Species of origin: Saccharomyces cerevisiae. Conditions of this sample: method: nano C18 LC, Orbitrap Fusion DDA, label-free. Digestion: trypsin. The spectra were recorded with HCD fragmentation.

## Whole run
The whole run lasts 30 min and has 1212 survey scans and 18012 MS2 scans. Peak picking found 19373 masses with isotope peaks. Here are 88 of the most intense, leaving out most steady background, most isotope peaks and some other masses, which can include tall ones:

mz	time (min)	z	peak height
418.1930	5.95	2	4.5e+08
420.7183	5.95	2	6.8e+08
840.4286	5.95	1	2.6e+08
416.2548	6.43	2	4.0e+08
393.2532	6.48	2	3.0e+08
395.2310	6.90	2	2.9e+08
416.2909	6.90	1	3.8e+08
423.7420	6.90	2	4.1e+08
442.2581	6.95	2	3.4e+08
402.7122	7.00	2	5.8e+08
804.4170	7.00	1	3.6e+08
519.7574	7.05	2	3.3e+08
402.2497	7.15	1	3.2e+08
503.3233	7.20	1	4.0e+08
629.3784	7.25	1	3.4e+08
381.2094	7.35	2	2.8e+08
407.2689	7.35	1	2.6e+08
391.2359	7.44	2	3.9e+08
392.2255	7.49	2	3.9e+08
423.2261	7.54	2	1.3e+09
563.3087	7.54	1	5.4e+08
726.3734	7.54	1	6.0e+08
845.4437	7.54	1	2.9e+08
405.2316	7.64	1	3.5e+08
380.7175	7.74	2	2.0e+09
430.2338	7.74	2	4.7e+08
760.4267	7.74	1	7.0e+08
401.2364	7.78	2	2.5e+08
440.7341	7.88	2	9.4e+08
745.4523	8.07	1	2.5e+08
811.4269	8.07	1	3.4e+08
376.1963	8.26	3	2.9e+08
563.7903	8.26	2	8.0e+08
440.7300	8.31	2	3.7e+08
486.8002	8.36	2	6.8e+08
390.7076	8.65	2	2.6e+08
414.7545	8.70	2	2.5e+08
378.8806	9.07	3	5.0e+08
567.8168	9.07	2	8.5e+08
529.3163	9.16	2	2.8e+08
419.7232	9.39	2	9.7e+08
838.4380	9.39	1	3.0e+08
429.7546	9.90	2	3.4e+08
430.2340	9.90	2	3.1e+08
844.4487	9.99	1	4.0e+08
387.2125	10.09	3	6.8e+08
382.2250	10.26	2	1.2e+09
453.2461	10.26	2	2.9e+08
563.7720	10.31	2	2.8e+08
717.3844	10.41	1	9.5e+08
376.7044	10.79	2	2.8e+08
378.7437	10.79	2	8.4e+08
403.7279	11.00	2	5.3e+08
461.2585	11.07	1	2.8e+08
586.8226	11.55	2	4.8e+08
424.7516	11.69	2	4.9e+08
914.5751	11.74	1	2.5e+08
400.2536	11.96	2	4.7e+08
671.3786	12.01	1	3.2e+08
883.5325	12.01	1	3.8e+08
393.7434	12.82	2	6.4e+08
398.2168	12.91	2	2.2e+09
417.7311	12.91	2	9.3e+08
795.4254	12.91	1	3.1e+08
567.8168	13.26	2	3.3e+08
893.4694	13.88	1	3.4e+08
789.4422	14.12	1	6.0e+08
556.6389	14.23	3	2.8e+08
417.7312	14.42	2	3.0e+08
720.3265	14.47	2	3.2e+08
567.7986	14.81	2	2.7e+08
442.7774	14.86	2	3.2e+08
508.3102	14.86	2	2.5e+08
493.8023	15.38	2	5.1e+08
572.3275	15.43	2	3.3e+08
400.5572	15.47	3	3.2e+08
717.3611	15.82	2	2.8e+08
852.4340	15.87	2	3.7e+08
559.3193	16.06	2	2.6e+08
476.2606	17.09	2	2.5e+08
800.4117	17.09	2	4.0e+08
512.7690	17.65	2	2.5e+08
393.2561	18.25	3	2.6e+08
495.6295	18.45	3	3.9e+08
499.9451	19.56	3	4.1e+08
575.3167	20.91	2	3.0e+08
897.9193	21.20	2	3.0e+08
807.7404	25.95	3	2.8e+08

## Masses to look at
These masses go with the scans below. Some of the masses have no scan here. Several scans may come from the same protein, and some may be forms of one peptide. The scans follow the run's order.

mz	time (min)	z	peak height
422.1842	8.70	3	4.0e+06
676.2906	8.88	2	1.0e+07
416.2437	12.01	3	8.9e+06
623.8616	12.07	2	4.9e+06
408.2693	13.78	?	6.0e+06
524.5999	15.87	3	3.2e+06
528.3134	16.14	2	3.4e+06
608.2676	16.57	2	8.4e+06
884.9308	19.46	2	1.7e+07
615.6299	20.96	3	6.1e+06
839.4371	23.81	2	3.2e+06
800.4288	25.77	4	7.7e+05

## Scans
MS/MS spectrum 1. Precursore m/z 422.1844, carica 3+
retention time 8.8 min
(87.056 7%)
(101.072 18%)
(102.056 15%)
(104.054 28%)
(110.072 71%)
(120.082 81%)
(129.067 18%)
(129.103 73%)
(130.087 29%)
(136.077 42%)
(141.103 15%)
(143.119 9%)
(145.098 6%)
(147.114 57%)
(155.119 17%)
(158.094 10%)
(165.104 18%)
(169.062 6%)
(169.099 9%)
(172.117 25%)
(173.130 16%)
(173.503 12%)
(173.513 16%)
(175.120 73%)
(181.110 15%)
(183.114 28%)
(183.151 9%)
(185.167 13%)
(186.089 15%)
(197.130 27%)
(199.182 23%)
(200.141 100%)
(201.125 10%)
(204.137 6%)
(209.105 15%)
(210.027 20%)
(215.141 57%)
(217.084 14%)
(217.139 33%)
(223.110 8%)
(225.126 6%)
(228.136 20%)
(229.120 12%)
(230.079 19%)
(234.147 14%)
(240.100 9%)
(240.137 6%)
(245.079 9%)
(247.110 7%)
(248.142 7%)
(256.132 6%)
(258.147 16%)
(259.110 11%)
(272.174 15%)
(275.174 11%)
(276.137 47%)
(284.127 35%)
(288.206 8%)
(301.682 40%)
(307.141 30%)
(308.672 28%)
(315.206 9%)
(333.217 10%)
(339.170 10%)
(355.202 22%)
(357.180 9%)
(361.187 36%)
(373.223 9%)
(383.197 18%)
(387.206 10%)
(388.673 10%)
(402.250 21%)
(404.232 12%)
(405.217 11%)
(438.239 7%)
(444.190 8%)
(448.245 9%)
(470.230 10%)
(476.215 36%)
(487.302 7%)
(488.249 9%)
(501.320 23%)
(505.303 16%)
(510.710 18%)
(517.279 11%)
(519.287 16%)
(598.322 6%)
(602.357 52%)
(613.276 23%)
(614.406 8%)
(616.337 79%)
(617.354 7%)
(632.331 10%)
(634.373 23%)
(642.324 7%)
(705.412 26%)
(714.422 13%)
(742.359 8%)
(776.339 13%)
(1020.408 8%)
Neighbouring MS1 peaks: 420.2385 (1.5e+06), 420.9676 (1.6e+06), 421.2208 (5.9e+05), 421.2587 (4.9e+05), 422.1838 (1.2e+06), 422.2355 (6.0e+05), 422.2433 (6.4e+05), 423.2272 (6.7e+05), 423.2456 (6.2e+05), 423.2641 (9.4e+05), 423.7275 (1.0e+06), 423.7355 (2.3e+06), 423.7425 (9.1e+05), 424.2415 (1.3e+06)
Likeliest peptide: MIDEYHDGER, probability 99%
Source protein: Trans-aconitate 3-methyltransferase (TMT1, P32643)
Peak annotations:
Imm-E: 102.056
Imm-M: 104.054
Imm-H: 110.072
Imm-Y: 136.077
y1-NH3: 158.094
y1: 175.120
a2: 217.139
y5^2+: 307.141
y3: 361.187
y6^2+: 388.673
y7-H2O^2+: 444.190
y4: 476.215
y8^2+: 510.710
y5: 613.276
y6: 776.339
y8: 1020.408

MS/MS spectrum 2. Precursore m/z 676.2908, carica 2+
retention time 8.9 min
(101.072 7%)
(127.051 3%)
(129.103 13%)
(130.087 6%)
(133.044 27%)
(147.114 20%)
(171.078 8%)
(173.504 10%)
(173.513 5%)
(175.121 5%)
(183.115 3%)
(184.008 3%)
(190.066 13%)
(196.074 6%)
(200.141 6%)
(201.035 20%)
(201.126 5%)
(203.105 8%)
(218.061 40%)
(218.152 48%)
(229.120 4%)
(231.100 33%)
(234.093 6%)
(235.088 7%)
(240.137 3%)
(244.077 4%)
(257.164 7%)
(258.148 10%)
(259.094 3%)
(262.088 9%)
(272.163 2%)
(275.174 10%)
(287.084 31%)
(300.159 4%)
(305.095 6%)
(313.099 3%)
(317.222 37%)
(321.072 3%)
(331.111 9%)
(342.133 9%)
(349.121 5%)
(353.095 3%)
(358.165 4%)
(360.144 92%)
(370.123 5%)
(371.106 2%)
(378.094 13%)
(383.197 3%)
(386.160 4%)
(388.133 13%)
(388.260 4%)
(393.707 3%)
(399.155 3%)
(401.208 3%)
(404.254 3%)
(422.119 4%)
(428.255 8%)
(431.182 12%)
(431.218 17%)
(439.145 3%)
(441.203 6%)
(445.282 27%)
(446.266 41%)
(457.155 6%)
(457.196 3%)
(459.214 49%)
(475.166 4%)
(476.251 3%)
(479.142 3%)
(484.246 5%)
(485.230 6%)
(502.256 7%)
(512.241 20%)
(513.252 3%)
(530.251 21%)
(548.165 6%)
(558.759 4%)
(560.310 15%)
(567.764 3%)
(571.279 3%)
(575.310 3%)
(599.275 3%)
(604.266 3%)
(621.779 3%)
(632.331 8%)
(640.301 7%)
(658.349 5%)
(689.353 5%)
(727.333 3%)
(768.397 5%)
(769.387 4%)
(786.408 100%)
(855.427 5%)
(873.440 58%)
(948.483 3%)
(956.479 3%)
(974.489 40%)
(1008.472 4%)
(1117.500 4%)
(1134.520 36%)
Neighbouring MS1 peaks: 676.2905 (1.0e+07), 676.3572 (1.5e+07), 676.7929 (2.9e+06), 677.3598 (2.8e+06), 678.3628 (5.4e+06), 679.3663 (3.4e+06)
Likeliest peptide: GC[+57.0215]C[+57.0215]TSPEDGLQK, probability 99%
Source protein: Acetyl-CoA carboxylase (ACC1, Q00955)
Peak annotations:
Imm-Q: 101.072
y1-H2O: 129.103
y1-NH3: 130.087
Imm-C(cam): 133.044
y1: 147.114
a2: 190.066
b2: 218.061
y2-H2O: 257.164
y2-NH3: 258.148
y2: 275.174
internal-C[+57.0215]TS-H2O: 331.111
internal-PED: 342.133
internal-C[+57.0215]TS: 349.121
b3: 378.094
y3: 388.260
y7^2+: 393.707
internal-PEDG: 399.155
internal-C[+57.0215]C[+57.0215]T: 422.119
y4-NH3: 428.255
y4: 445.282
b4: 479.142
internal-PEDGL: 512.241
b5-H2O: 548.165
y10-H2O^2+: 558.759
y5: 560.310
y10^2+: 567.764
internal-PEDGLQ: 640.301
y6: 689.353
y7-H2O: 768.397
y7-NH3: 769.387
y7: 786.408
y8-H2O: 855.427
y8: 873.440
y9-H2O: 956.479
y9: 974.489
y10-NH3: 1117.500
y10: 1134.520

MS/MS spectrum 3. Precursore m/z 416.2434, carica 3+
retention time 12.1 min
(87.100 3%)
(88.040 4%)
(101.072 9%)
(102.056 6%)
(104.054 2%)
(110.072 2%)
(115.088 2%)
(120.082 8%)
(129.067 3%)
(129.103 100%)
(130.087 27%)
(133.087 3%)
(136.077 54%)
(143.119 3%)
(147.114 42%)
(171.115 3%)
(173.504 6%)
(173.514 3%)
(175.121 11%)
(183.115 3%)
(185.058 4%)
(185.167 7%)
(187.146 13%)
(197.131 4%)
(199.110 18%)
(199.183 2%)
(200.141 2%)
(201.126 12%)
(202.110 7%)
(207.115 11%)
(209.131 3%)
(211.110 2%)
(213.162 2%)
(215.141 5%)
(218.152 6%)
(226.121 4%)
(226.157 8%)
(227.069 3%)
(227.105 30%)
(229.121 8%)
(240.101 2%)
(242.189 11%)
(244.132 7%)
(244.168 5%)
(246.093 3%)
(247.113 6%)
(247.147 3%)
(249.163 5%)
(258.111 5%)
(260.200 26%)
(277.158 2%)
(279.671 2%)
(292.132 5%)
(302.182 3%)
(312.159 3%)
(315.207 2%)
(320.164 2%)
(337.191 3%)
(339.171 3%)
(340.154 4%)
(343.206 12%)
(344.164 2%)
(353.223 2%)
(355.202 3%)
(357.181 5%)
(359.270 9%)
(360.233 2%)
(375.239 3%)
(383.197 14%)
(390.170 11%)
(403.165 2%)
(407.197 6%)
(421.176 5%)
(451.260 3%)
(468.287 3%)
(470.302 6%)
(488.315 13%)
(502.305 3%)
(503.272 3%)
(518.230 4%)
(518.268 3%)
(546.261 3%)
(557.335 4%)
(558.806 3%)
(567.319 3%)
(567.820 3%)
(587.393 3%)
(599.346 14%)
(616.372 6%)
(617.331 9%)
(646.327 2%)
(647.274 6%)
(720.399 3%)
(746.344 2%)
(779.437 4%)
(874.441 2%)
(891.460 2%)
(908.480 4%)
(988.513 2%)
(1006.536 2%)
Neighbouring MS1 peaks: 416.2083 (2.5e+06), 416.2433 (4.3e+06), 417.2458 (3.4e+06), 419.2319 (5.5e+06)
Likeliest peptide: LKPEYQEVIK, probability 99%
Source protein: Squalene synthase ERG9 (ERG9, P29704)
Peak annotations:
Imm-Q: 101.072
Imm-E: 102.056
y1-H2O: 129.103
y1-NH3: 130.087
Imm-Y: 136.077
y1: 147.114
b2: 242.189
y2: 260.200
internal-KPE-H2O: 337.191
internal-QEV-H2O: 339.171
internal-KPE: 355.202
internal-QEV: 357.181
y3: 359.270
internal-PEY: 390.170
internal-EYQ-H2O: 403.165
internal-EYQ: 421.176
b4-NH3: 451.260
b4: 468.287
y4-H2O: 470.302
y4: 488.315
y8^2+: 503.272
internal-PEYQ: 518.230
internal-KPEY: 518.268
y9-NH3^2+: 558.806
y9^2+: 567.319
y9^2+ M+1: 567.820
y5-NH3: 599.346
y5: 616.372
internal-PEYQE: 647.274
internal-PEYQEV: 746.344
y6: 779.437
y7-NH3: 891.460
y7: 908.480
y8-NH3: 988.513

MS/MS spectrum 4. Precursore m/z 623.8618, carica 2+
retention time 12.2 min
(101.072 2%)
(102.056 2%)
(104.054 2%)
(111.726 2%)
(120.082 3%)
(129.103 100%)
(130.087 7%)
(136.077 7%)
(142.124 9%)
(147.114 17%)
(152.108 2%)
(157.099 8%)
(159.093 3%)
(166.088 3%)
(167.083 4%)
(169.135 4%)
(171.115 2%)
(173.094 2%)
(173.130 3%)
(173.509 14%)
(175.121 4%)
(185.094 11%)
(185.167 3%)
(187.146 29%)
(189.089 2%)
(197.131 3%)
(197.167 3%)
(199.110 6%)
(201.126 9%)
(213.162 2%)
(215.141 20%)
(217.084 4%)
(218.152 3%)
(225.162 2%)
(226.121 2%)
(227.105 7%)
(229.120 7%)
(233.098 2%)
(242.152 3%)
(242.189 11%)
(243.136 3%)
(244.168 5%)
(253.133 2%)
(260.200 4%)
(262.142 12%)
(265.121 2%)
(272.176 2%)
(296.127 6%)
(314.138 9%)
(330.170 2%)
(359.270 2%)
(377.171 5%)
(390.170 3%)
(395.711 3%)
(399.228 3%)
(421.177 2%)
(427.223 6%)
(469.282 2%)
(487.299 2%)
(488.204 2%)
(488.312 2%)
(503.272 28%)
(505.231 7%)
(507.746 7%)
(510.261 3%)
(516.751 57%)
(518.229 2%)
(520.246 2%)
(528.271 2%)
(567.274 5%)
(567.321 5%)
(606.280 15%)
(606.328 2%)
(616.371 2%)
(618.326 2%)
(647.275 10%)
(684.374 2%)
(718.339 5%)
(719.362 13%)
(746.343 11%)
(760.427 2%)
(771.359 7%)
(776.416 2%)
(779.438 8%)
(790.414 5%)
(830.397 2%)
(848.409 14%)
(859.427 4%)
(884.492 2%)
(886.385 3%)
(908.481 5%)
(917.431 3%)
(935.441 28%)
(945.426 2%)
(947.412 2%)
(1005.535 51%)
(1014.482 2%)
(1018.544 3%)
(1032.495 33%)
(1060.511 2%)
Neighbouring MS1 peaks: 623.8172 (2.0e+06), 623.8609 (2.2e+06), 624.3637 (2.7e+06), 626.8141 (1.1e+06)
Same neutral mass as scan 3, in a different charge state and at about the same time. The peaks in common include scan 3's y2, y3, y4, y5, y6, y7, y8^2+ and y9^2+.
Likeliest peptide: LKPEYQEVIK, probability 99%
Source protein: Squalene synthase ERG9 (ERG9, P29704)
Peak annotations:
Imm-Q: 101.072
Imm-E: 102.056
y1-H2O: 129.103
y1-NH3: 130.087
Imm-Y: 136.077
y1: 147.114
b2-NH3: 225.162
b2: 242.189
y2: 260.200
y3: 359.270
y4: 488.312
y8^2+: 503.272
y9^2+: 567.321
y5: 616.371
y6: 779.438
y7: 908.481
y8: 1005.535

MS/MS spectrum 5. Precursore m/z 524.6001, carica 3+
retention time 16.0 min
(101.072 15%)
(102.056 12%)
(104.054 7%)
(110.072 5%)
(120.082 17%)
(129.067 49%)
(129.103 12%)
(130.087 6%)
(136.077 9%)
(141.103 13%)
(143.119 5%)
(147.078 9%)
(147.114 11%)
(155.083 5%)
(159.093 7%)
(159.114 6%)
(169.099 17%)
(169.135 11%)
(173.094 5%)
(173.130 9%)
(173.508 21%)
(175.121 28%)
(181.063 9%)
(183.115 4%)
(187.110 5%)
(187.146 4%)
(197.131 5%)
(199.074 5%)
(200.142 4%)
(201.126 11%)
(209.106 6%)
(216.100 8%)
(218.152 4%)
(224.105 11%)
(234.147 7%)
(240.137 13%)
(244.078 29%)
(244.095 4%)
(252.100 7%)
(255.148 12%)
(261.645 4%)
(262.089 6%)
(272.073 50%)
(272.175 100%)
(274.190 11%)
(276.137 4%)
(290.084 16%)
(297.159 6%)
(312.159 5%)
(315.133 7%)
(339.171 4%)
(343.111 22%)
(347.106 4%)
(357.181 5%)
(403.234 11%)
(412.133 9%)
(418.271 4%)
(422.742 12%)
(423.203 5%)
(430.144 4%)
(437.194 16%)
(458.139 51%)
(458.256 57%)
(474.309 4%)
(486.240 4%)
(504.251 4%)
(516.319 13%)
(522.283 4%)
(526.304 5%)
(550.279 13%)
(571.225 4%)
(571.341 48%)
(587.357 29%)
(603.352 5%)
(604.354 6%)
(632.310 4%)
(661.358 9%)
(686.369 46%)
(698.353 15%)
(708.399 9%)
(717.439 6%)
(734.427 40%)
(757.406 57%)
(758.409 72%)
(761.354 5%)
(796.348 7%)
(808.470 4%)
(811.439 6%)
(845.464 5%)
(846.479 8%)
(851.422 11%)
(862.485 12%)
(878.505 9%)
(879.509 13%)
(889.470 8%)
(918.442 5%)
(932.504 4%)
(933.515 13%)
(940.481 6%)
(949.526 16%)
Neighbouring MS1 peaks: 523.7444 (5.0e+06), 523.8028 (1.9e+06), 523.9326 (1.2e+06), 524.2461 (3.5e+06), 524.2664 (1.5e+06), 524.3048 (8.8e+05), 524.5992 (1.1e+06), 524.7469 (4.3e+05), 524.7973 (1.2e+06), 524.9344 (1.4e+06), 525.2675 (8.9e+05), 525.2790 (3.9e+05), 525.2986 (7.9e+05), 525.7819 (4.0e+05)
Likeliest peptide: PGTTFQELGDHIEK, probability 90%
Source protein: Methionine aminopeptidase 1 (MAP1, Q01662)
Peak annotations:
Imm-Q: 101.072
Imm-E: 102.056
Imm-H: 110.072
Imm-F: 120.082
y1-H2O: 129.103
y1-NH3: 130.087
y1: 147.114
b2: 155.083
b4-H2O: 339.171
b4: 357.181
b5-H2O: 486.240
b5: 504.251
y4: 526.304
b6: 632.310
y6: 698.353
b7: 761.354
y7: 811.439
y8: 940.481

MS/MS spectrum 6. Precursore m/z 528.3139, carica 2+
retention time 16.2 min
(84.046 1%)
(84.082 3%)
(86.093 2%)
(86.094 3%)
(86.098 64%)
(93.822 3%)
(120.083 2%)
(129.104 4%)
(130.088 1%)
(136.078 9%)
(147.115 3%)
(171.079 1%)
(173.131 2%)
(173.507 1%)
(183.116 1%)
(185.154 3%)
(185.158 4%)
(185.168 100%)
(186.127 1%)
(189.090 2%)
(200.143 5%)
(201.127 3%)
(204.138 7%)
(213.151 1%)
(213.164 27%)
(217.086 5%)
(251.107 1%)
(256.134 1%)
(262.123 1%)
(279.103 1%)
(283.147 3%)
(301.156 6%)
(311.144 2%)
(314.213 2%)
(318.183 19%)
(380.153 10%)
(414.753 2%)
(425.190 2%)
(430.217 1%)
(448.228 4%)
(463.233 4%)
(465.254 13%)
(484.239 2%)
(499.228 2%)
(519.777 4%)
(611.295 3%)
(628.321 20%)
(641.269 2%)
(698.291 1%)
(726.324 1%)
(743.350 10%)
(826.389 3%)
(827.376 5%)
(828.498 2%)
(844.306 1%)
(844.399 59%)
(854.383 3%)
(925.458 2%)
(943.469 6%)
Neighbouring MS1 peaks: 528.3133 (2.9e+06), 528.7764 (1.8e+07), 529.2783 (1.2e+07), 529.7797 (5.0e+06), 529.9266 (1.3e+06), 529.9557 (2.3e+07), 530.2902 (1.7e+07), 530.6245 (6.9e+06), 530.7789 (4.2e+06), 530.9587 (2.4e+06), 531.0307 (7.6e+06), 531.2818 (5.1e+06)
Likeliest peptide: none found

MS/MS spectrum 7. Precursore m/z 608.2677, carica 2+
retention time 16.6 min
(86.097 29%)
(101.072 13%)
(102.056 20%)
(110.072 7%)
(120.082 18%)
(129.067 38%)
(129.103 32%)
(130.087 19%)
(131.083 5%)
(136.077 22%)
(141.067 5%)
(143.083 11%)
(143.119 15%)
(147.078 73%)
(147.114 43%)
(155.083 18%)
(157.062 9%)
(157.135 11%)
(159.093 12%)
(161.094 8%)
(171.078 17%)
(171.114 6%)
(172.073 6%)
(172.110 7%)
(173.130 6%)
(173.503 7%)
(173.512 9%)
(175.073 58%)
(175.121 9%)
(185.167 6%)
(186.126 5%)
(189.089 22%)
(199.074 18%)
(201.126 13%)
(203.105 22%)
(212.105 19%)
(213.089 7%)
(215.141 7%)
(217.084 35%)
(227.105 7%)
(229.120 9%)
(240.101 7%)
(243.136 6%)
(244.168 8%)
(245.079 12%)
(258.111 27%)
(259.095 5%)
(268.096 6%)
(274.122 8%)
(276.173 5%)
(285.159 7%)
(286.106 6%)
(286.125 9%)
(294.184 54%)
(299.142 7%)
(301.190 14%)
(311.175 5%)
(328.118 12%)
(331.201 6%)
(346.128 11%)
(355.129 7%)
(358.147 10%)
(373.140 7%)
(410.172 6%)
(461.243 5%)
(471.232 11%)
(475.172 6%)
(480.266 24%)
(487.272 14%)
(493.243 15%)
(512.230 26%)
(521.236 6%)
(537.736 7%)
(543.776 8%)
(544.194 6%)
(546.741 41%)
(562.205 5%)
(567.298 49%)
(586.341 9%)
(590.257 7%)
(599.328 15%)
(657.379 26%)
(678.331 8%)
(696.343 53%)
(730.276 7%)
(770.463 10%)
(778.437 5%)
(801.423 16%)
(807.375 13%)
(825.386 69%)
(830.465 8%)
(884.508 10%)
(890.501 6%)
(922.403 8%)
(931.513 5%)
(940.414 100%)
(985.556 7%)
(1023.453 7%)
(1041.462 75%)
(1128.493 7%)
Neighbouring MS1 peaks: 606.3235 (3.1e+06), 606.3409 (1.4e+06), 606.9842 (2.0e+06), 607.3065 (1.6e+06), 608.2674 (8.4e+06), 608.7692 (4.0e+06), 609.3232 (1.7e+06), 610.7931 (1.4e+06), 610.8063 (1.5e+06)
Likeliest peptide: SSTDEESWFK, probability 99%
Source protein: Fatty acid synthase subunit beta (FAS1, P07149)
Peak annotations:
Imm-E: 102.056
Imm-F: 120.082
y1-H2O: 129.103
y1-NH3: 130.087
a2: 147.078
y1: 147.114
b2-H2O: 157.062
Imm-W: 159.093
internal-ST-CO: 161.094
internal-ST-H2O: 171.078
b2: 175.073
internal-ST: 189.089
internal-TD-H2O: 199.074
internal-TD: 217.084
internal-DE: 245.079
b3-H2O: 258.111
internal-EE: 259.095
internal-SW: 274.122
y2-H2O: 276.173
y2: 294.184
internal-TDE-H2O: 328.118
internal-TDE: 346.128
b4-H2O: 373.140
internal-TDEE: 475.172
y3: 480.266
y8-H2O^2+: 512.230
y8^2+: 521.236
y4: 567.298
y5-H2O: 678.331
y5: 696.343
y6-H2O: 807.375
y6: 825.386
y7-H2O: 922.403
y7: 940.414
y8-H2O: 1023.453
y8: 1041.462
y9: 1128.493

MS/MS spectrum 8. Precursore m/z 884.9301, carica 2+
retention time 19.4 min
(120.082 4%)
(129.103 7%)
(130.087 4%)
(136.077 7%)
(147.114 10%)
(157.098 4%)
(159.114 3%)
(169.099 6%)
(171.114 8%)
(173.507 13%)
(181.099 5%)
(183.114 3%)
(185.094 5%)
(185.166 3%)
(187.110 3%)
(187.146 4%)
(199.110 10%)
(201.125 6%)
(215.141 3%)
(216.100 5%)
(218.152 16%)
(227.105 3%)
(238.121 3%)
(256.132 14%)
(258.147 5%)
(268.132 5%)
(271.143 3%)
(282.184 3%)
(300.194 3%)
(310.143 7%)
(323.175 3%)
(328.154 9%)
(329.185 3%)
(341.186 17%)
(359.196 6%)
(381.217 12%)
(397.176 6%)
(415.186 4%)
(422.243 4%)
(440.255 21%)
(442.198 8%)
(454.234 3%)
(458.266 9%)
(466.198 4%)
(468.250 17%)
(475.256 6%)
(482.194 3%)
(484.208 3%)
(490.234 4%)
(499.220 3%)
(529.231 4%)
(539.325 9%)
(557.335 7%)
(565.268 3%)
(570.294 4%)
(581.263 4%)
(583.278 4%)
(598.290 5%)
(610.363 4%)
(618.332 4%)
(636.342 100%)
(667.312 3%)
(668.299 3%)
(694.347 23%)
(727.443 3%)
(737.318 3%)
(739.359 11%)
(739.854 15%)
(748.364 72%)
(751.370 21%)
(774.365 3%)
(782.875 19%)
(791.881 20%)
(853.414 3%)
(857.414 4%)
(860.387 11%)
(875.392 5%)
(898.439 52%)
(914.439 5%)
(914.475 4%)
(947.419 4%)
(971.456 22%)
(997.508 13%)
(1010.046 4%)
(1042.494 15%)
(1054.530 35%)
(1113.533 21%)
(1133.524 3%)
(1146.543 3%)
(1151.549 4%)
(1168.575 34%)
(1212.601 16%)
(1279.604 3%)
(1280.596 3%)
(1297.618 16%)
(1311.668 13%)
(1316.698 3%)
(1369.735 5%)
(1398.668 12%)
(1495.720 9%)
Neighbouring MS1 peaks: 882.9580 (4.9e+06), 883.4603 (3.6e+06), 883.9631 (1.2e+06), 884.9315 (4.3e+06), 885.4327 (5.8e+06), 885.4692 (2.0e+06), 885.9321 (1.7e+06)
Likeliest peptide: VSSPTENGVFDPASYAK, probability 99%
Source protein: Large ribosomal subunit protein eL22A (RPL22A, P05749)
Peak annotations:
Imm-F: 120.082
y1-H2O: 129.103
y1-NH3: 130.087
Imm-Y: 136.077
y1: 147.114
internal-GV: 157.098
a2: 159.114
b2-H2O: 169.099
internal-PT-CO: 171.114
internal-PT-H2O: 181.099
internal-SP: 185.094
b2: 187.110
internal-PT: 199.110
y2-NH3: 201.125
y2: 218.152
b3-H2O: 256.132
internal-NGV: 271.143
internal-PTE-H2O: 310.143
internal-PTE: 328.154
y3: 381.217
internal-SPTE: 415.186
internal-PTEN: 442.198
b5-H2O: 454.234
y4: 468.250
internal-PASYA: 490.234
internal-PTENG: 499.220
b6-H2O: 583.278
internal-PTENGV: 598.290
y6-H2O: 618.332
y6: 636.342
y14-H2O^2+: 739.359
y14-NH3^2+: 739.854
y14^2+: 748.364
y7: 751.370
y15-H2O^2+: 782.875
y15^2+: 791.881
b9-H2O: 853.414
y8: 898.439
y9: 997.508
y10: 1054.530
b11: 1133.524
y11-NH3: 1151.549
y11: 1168.575
y12-H2O: 1279.604
y12-NH3: 1280.596
y12: 1297.618
y13: 1398.668
y14: 1495.720

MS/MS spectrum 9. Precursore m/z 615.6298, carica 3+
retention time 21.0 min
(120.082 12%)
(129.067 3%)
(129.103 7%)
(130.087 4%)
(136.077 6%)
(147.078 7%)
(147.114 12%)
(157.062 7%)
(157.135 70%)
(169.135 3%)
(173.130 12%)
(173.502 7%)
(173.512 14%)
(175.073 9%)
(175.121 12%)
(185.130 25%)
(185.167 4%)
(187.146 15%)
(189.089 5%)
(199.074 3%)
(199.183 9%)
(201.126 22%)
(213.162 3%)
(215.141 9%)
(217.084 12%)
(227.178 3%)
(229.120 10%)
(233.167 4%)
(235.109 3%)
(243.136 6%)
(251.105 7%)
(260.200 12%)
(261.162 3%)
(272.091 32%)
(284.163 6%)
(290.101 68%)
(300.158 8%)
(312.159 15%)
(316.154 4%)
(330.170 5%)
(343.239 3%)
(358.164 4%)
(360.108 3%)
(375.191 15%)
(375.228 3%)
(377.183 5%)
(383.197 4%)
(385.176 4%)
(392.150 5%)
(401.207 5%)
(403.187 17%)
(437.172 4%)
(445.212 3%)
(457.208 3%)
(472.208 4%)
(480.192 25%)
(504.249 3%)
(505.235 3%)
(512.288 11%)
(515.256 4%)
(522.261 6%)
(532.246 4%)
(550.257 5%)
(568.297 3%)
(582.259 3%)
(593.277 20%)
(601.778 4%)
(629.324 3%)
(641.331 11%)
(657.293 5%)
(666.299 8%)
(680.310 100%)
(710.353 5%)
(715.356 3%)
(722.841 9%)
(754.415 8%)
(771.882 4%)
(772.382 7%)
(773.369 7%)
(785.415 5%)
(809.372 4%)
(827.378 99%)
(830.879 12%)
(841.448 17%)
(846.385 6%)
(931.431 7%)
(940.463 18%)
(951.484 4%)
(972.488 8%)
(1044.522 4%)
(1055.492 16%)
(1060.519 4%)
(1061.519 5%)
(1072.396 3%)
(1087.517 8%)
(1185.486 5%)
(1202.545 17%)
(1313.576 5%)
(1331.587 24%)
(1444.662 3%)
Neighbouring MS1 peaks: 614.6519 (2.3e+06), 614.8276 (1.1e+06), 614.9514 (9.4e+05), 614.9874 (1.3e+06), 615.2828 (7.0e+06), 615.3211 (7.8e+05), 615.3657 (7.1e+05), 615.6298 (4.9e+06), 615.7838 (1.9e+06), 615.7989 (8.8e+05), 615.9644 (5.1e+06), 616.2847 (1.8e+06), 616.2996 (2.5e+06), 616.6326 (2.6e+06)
Likeliest peptide: ALDTIEDDMSIEHDLK, probability 99%
Source protein: Squalene synthase ERG9 (ERG9, P29704)
Peak annotations:
y1-H2O: 129.103
y1-NH3: 130.087
y1: 147.114
a2: 157.135
b2: 185.130
y2: 260.200
b3: 300.158
internal-LDT-H2O: 312.159
internal-LDT: 330.170
internal-IED: 358.164
internal-EDD: 360.108
y3: 375.228
b4-H2O: 383.197
b4: 401.207
y4: 512.288
y10^2+: 601.778
y5: 641.331
y11-H2O^2+: 657.293
y11^2+: 666.299
y12^2+: 722.841
y6: 754.415
y13^2+: 773.369
y14^2+: 830.879
y7: 841.448
y8: 972.488
y9: 1087.517
y10: 1202.545
y11-H2O: 1313.576
y11: 1331.587

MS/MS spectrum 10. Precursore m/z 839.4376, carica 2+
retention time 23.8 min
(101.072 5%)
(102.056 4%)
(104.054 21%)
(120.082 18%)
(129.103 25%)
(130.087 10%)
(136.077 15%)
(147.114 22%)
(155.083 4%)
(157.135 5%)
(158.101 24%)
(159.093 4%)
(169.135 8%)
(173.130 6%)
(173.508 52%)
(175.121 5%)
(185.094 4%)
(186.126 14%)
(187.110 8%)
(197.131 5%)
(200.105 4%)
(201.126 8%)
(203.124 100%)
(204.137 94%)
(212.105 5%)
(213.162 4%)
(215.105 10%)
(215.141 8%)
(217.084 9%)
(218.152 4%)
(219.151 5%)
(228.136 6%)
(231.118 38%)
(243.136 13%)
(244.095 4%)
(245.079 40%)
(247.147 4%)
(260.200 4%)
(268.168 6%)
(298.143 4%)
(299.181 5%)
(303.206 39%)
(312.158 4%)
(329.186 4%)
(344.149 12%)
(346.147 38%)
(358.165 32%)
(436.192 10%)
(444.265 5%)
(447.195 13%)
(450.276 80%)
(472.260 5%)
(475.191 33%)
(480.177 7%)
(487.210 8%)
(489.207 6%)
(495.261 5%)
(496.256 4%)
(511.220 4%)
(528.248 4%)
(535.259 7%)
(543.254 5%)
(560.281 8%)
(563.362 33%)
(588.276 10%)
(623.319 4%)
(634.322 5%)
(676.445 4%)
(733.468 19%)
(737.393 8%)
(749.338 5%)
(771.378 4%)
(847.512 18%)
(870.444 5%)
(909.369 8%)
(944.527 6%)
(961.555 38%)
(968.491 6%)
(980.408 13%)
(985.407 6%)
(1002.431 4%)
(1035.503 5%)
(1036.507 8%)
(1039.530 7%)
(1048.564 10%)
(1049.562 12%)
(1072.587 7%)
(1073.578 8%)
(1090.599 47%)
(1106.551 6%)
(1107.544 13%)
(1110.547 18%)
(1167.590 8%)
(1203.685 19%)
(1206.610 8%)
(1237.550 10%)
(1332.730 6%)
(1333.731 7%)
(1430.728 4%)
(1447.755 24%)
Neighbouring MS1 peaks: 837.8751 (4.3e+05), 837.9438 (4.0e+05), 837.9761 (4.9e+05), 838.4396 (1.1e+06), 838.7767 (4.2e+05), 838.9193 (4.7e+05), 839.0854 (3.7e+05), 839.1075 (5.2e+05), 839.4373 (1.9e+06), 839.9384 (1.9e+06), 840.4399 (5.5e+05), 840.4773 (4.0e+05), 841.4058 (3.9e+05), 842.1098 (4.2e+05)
Likeliest peptide: MVDELENNGLIFVGK, probability 99%
Source protein: CTP synthase 1 (URA7, P28274)
Peak annotations:
Imm-E: 102.056
Imm-M: 104.054
Imm-F: 120.082
y1-H2O: 129.103
y1-NH3: 130.087
y1: 147.114
y2-H2O: 186.126
y2-NH3: 187.110
a2: 203.124
y2: 204.137
internal-VD: 215.105
internal-EL-CO: 215.141
internal-DE-CO: 217.084
internal-FV-CO: 219.151
b2: 231.118
internal-EL: 243.136
internal-EN: 244.095
internal-DE: 245.079
internal-FV: 247.147
y3: 303.206
internal-VDE: 344.149
b3: 346.147
internal-DEL: 358.165
a4: 447.195
y4: 450.276
b4: 475.191
internal-DELE: 487.210
a5: 560.281
y5: 563.362
b5: 588.276
y6: 676.445
y7: 733.468
y8: 847.512
y9-NH3: 944.527
y9: 961.555
b9-NH3: 985.407
b9: 1002.431
y10-H2O: 1072.587
y10-NH3: 1073.578
y10: 1090.599
y11: 1203.685
y12: 1332.730
y12 M+1: 1333.731
y13-NH3: 1430.728
y13: 1447.755

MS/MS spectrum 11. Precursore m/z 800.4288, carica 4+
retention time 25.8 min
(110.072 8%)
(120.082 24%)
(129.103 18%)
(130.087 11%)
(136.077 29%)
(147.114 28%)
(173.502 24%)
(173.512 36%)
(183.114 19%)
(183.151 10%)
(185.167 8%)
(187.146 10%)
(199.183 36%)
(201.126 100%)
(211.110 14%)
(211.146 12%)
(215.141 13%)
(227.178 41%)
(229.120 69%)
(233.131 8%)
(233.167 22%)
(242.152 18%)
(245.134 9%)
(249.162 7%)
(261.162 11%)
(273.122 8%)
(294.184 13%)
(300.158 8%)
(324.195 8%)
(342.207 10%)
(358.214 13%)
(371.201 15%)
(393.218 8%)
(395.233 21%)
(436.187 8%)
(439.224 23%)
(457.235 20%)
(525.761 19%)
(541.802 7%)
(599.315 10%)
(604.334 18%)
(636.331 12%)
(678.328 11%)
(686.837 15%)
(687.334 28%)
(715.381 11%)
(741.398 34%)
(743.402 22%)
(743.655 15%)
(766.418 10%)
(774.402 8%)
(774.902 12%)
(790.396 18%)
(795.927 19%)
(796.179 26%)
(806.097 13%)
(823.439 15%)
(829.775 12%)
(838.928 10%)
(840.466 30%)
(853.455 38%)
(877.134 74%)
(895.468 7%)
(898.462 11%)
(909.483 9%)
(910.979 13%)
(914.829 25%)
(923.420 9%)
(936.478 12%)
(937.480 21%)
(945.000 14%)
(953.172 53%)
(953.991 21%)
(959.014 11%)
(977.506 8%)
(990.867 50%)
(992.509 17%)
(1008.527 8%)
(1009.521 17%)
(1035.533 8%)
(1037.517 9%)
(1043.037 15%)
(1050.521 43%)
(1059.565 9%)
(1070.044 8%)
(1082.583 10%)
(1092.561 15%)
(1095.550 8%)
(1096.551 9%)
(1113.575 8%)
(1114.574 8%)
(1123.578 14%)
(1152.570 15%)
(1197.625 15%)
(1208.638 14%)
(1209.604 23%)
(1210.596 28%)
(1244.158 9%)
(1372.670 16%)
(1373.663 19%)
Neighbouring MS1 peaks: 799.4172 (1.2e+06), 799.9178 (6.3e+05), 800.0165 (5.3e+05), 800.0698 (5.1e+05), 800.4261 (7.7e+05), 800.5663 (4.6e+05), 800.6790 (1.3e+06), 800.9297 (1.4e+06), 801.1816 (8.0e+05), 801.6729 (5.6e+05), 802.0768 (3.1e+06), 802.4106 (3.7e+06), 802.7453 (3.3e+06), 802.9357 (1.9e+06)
Likeliest peptide: EVLDIAAAHVRPGITTDELDEIVHNETIK, probability 99%
Source protein: Methionine aminopeptidase 1 (MAP1, Q01662)
Peak annotations:
Imm-H: 110.072
y1-H2O: 129.103
y1-NH3: 130.087
y1: 147.114
internal-IT-CO: 187.146
a2: 201.126
b2-H2O: 211.110
internal-IT: 215.141
b2: 229.120
internal-DIA: 300.158
b3-H2O: 324.195
b3: 342.207
y6^2+: 371.201
b4-H2O: 439.224
b4: 457.235
y9^2+: 541.802
y10^2+: 599.315
y5: 604.334
y6: 741.398
y27^4+: 743.402
y27^4+ M+1: 743.655
precursor-H2O^4+: 795.927
precursor-NH3^4+: 796.179
y21^3+: 806.097
y7-NH3: 823.439
y22^3+: 829.775
y7: 840.466
y23^3+: 853.455
y24^3+: 877.134
y25^3+: 914.829
b18^2+: 945.000
y26^3+: 953.172
y27^3+: 990.867
b21-H2O^2+: 1114.574
b21^2+: 1123.578
y10: 1197.625
y21^2+: 1208.638
y22^2+: 1244.158

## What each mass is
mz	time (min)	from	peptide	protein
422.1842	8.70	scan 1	MIDEYHDGER	TMT1
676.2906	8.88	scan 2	GC[+57.0215]C[+57.0215]TSPEDGLQK	ACC1
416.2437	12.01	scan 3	LKPEYQEVIK	ERG9
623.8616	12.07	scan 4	LKPEYQEVIK	ERG9
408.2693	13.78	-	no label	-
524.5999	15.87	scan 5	PGTTFQELGDHIEK	MAP1
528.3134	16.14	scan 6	no label	-
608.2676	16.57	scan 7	SSTDEESWFK	FAS1
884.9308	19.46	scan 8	VSSPTENGVFDPASYAK	RPL22A
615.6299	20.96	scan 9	ALDTIEDDMSIEHDLK	ERG9
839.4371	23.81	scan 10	MVDELENNGLIFVGK	URA7
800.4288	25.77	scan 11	EVLDIAAAHVRPGITTDELDEIVHNETIK	MAP1

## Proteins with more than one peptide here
- Scans 3, 4 and 9: 2 peptides of Squalene synthase ERG9 (ERG9, P29704). These scans cover residues 77-92 and 136-145 of its 444 residues.
- Scans 5 and 11: 2 peptides of Methionine aminopeptidase 1 (MAP1, Q01662). These scans cover residues 147-175 and 265-278 of its 387 residues.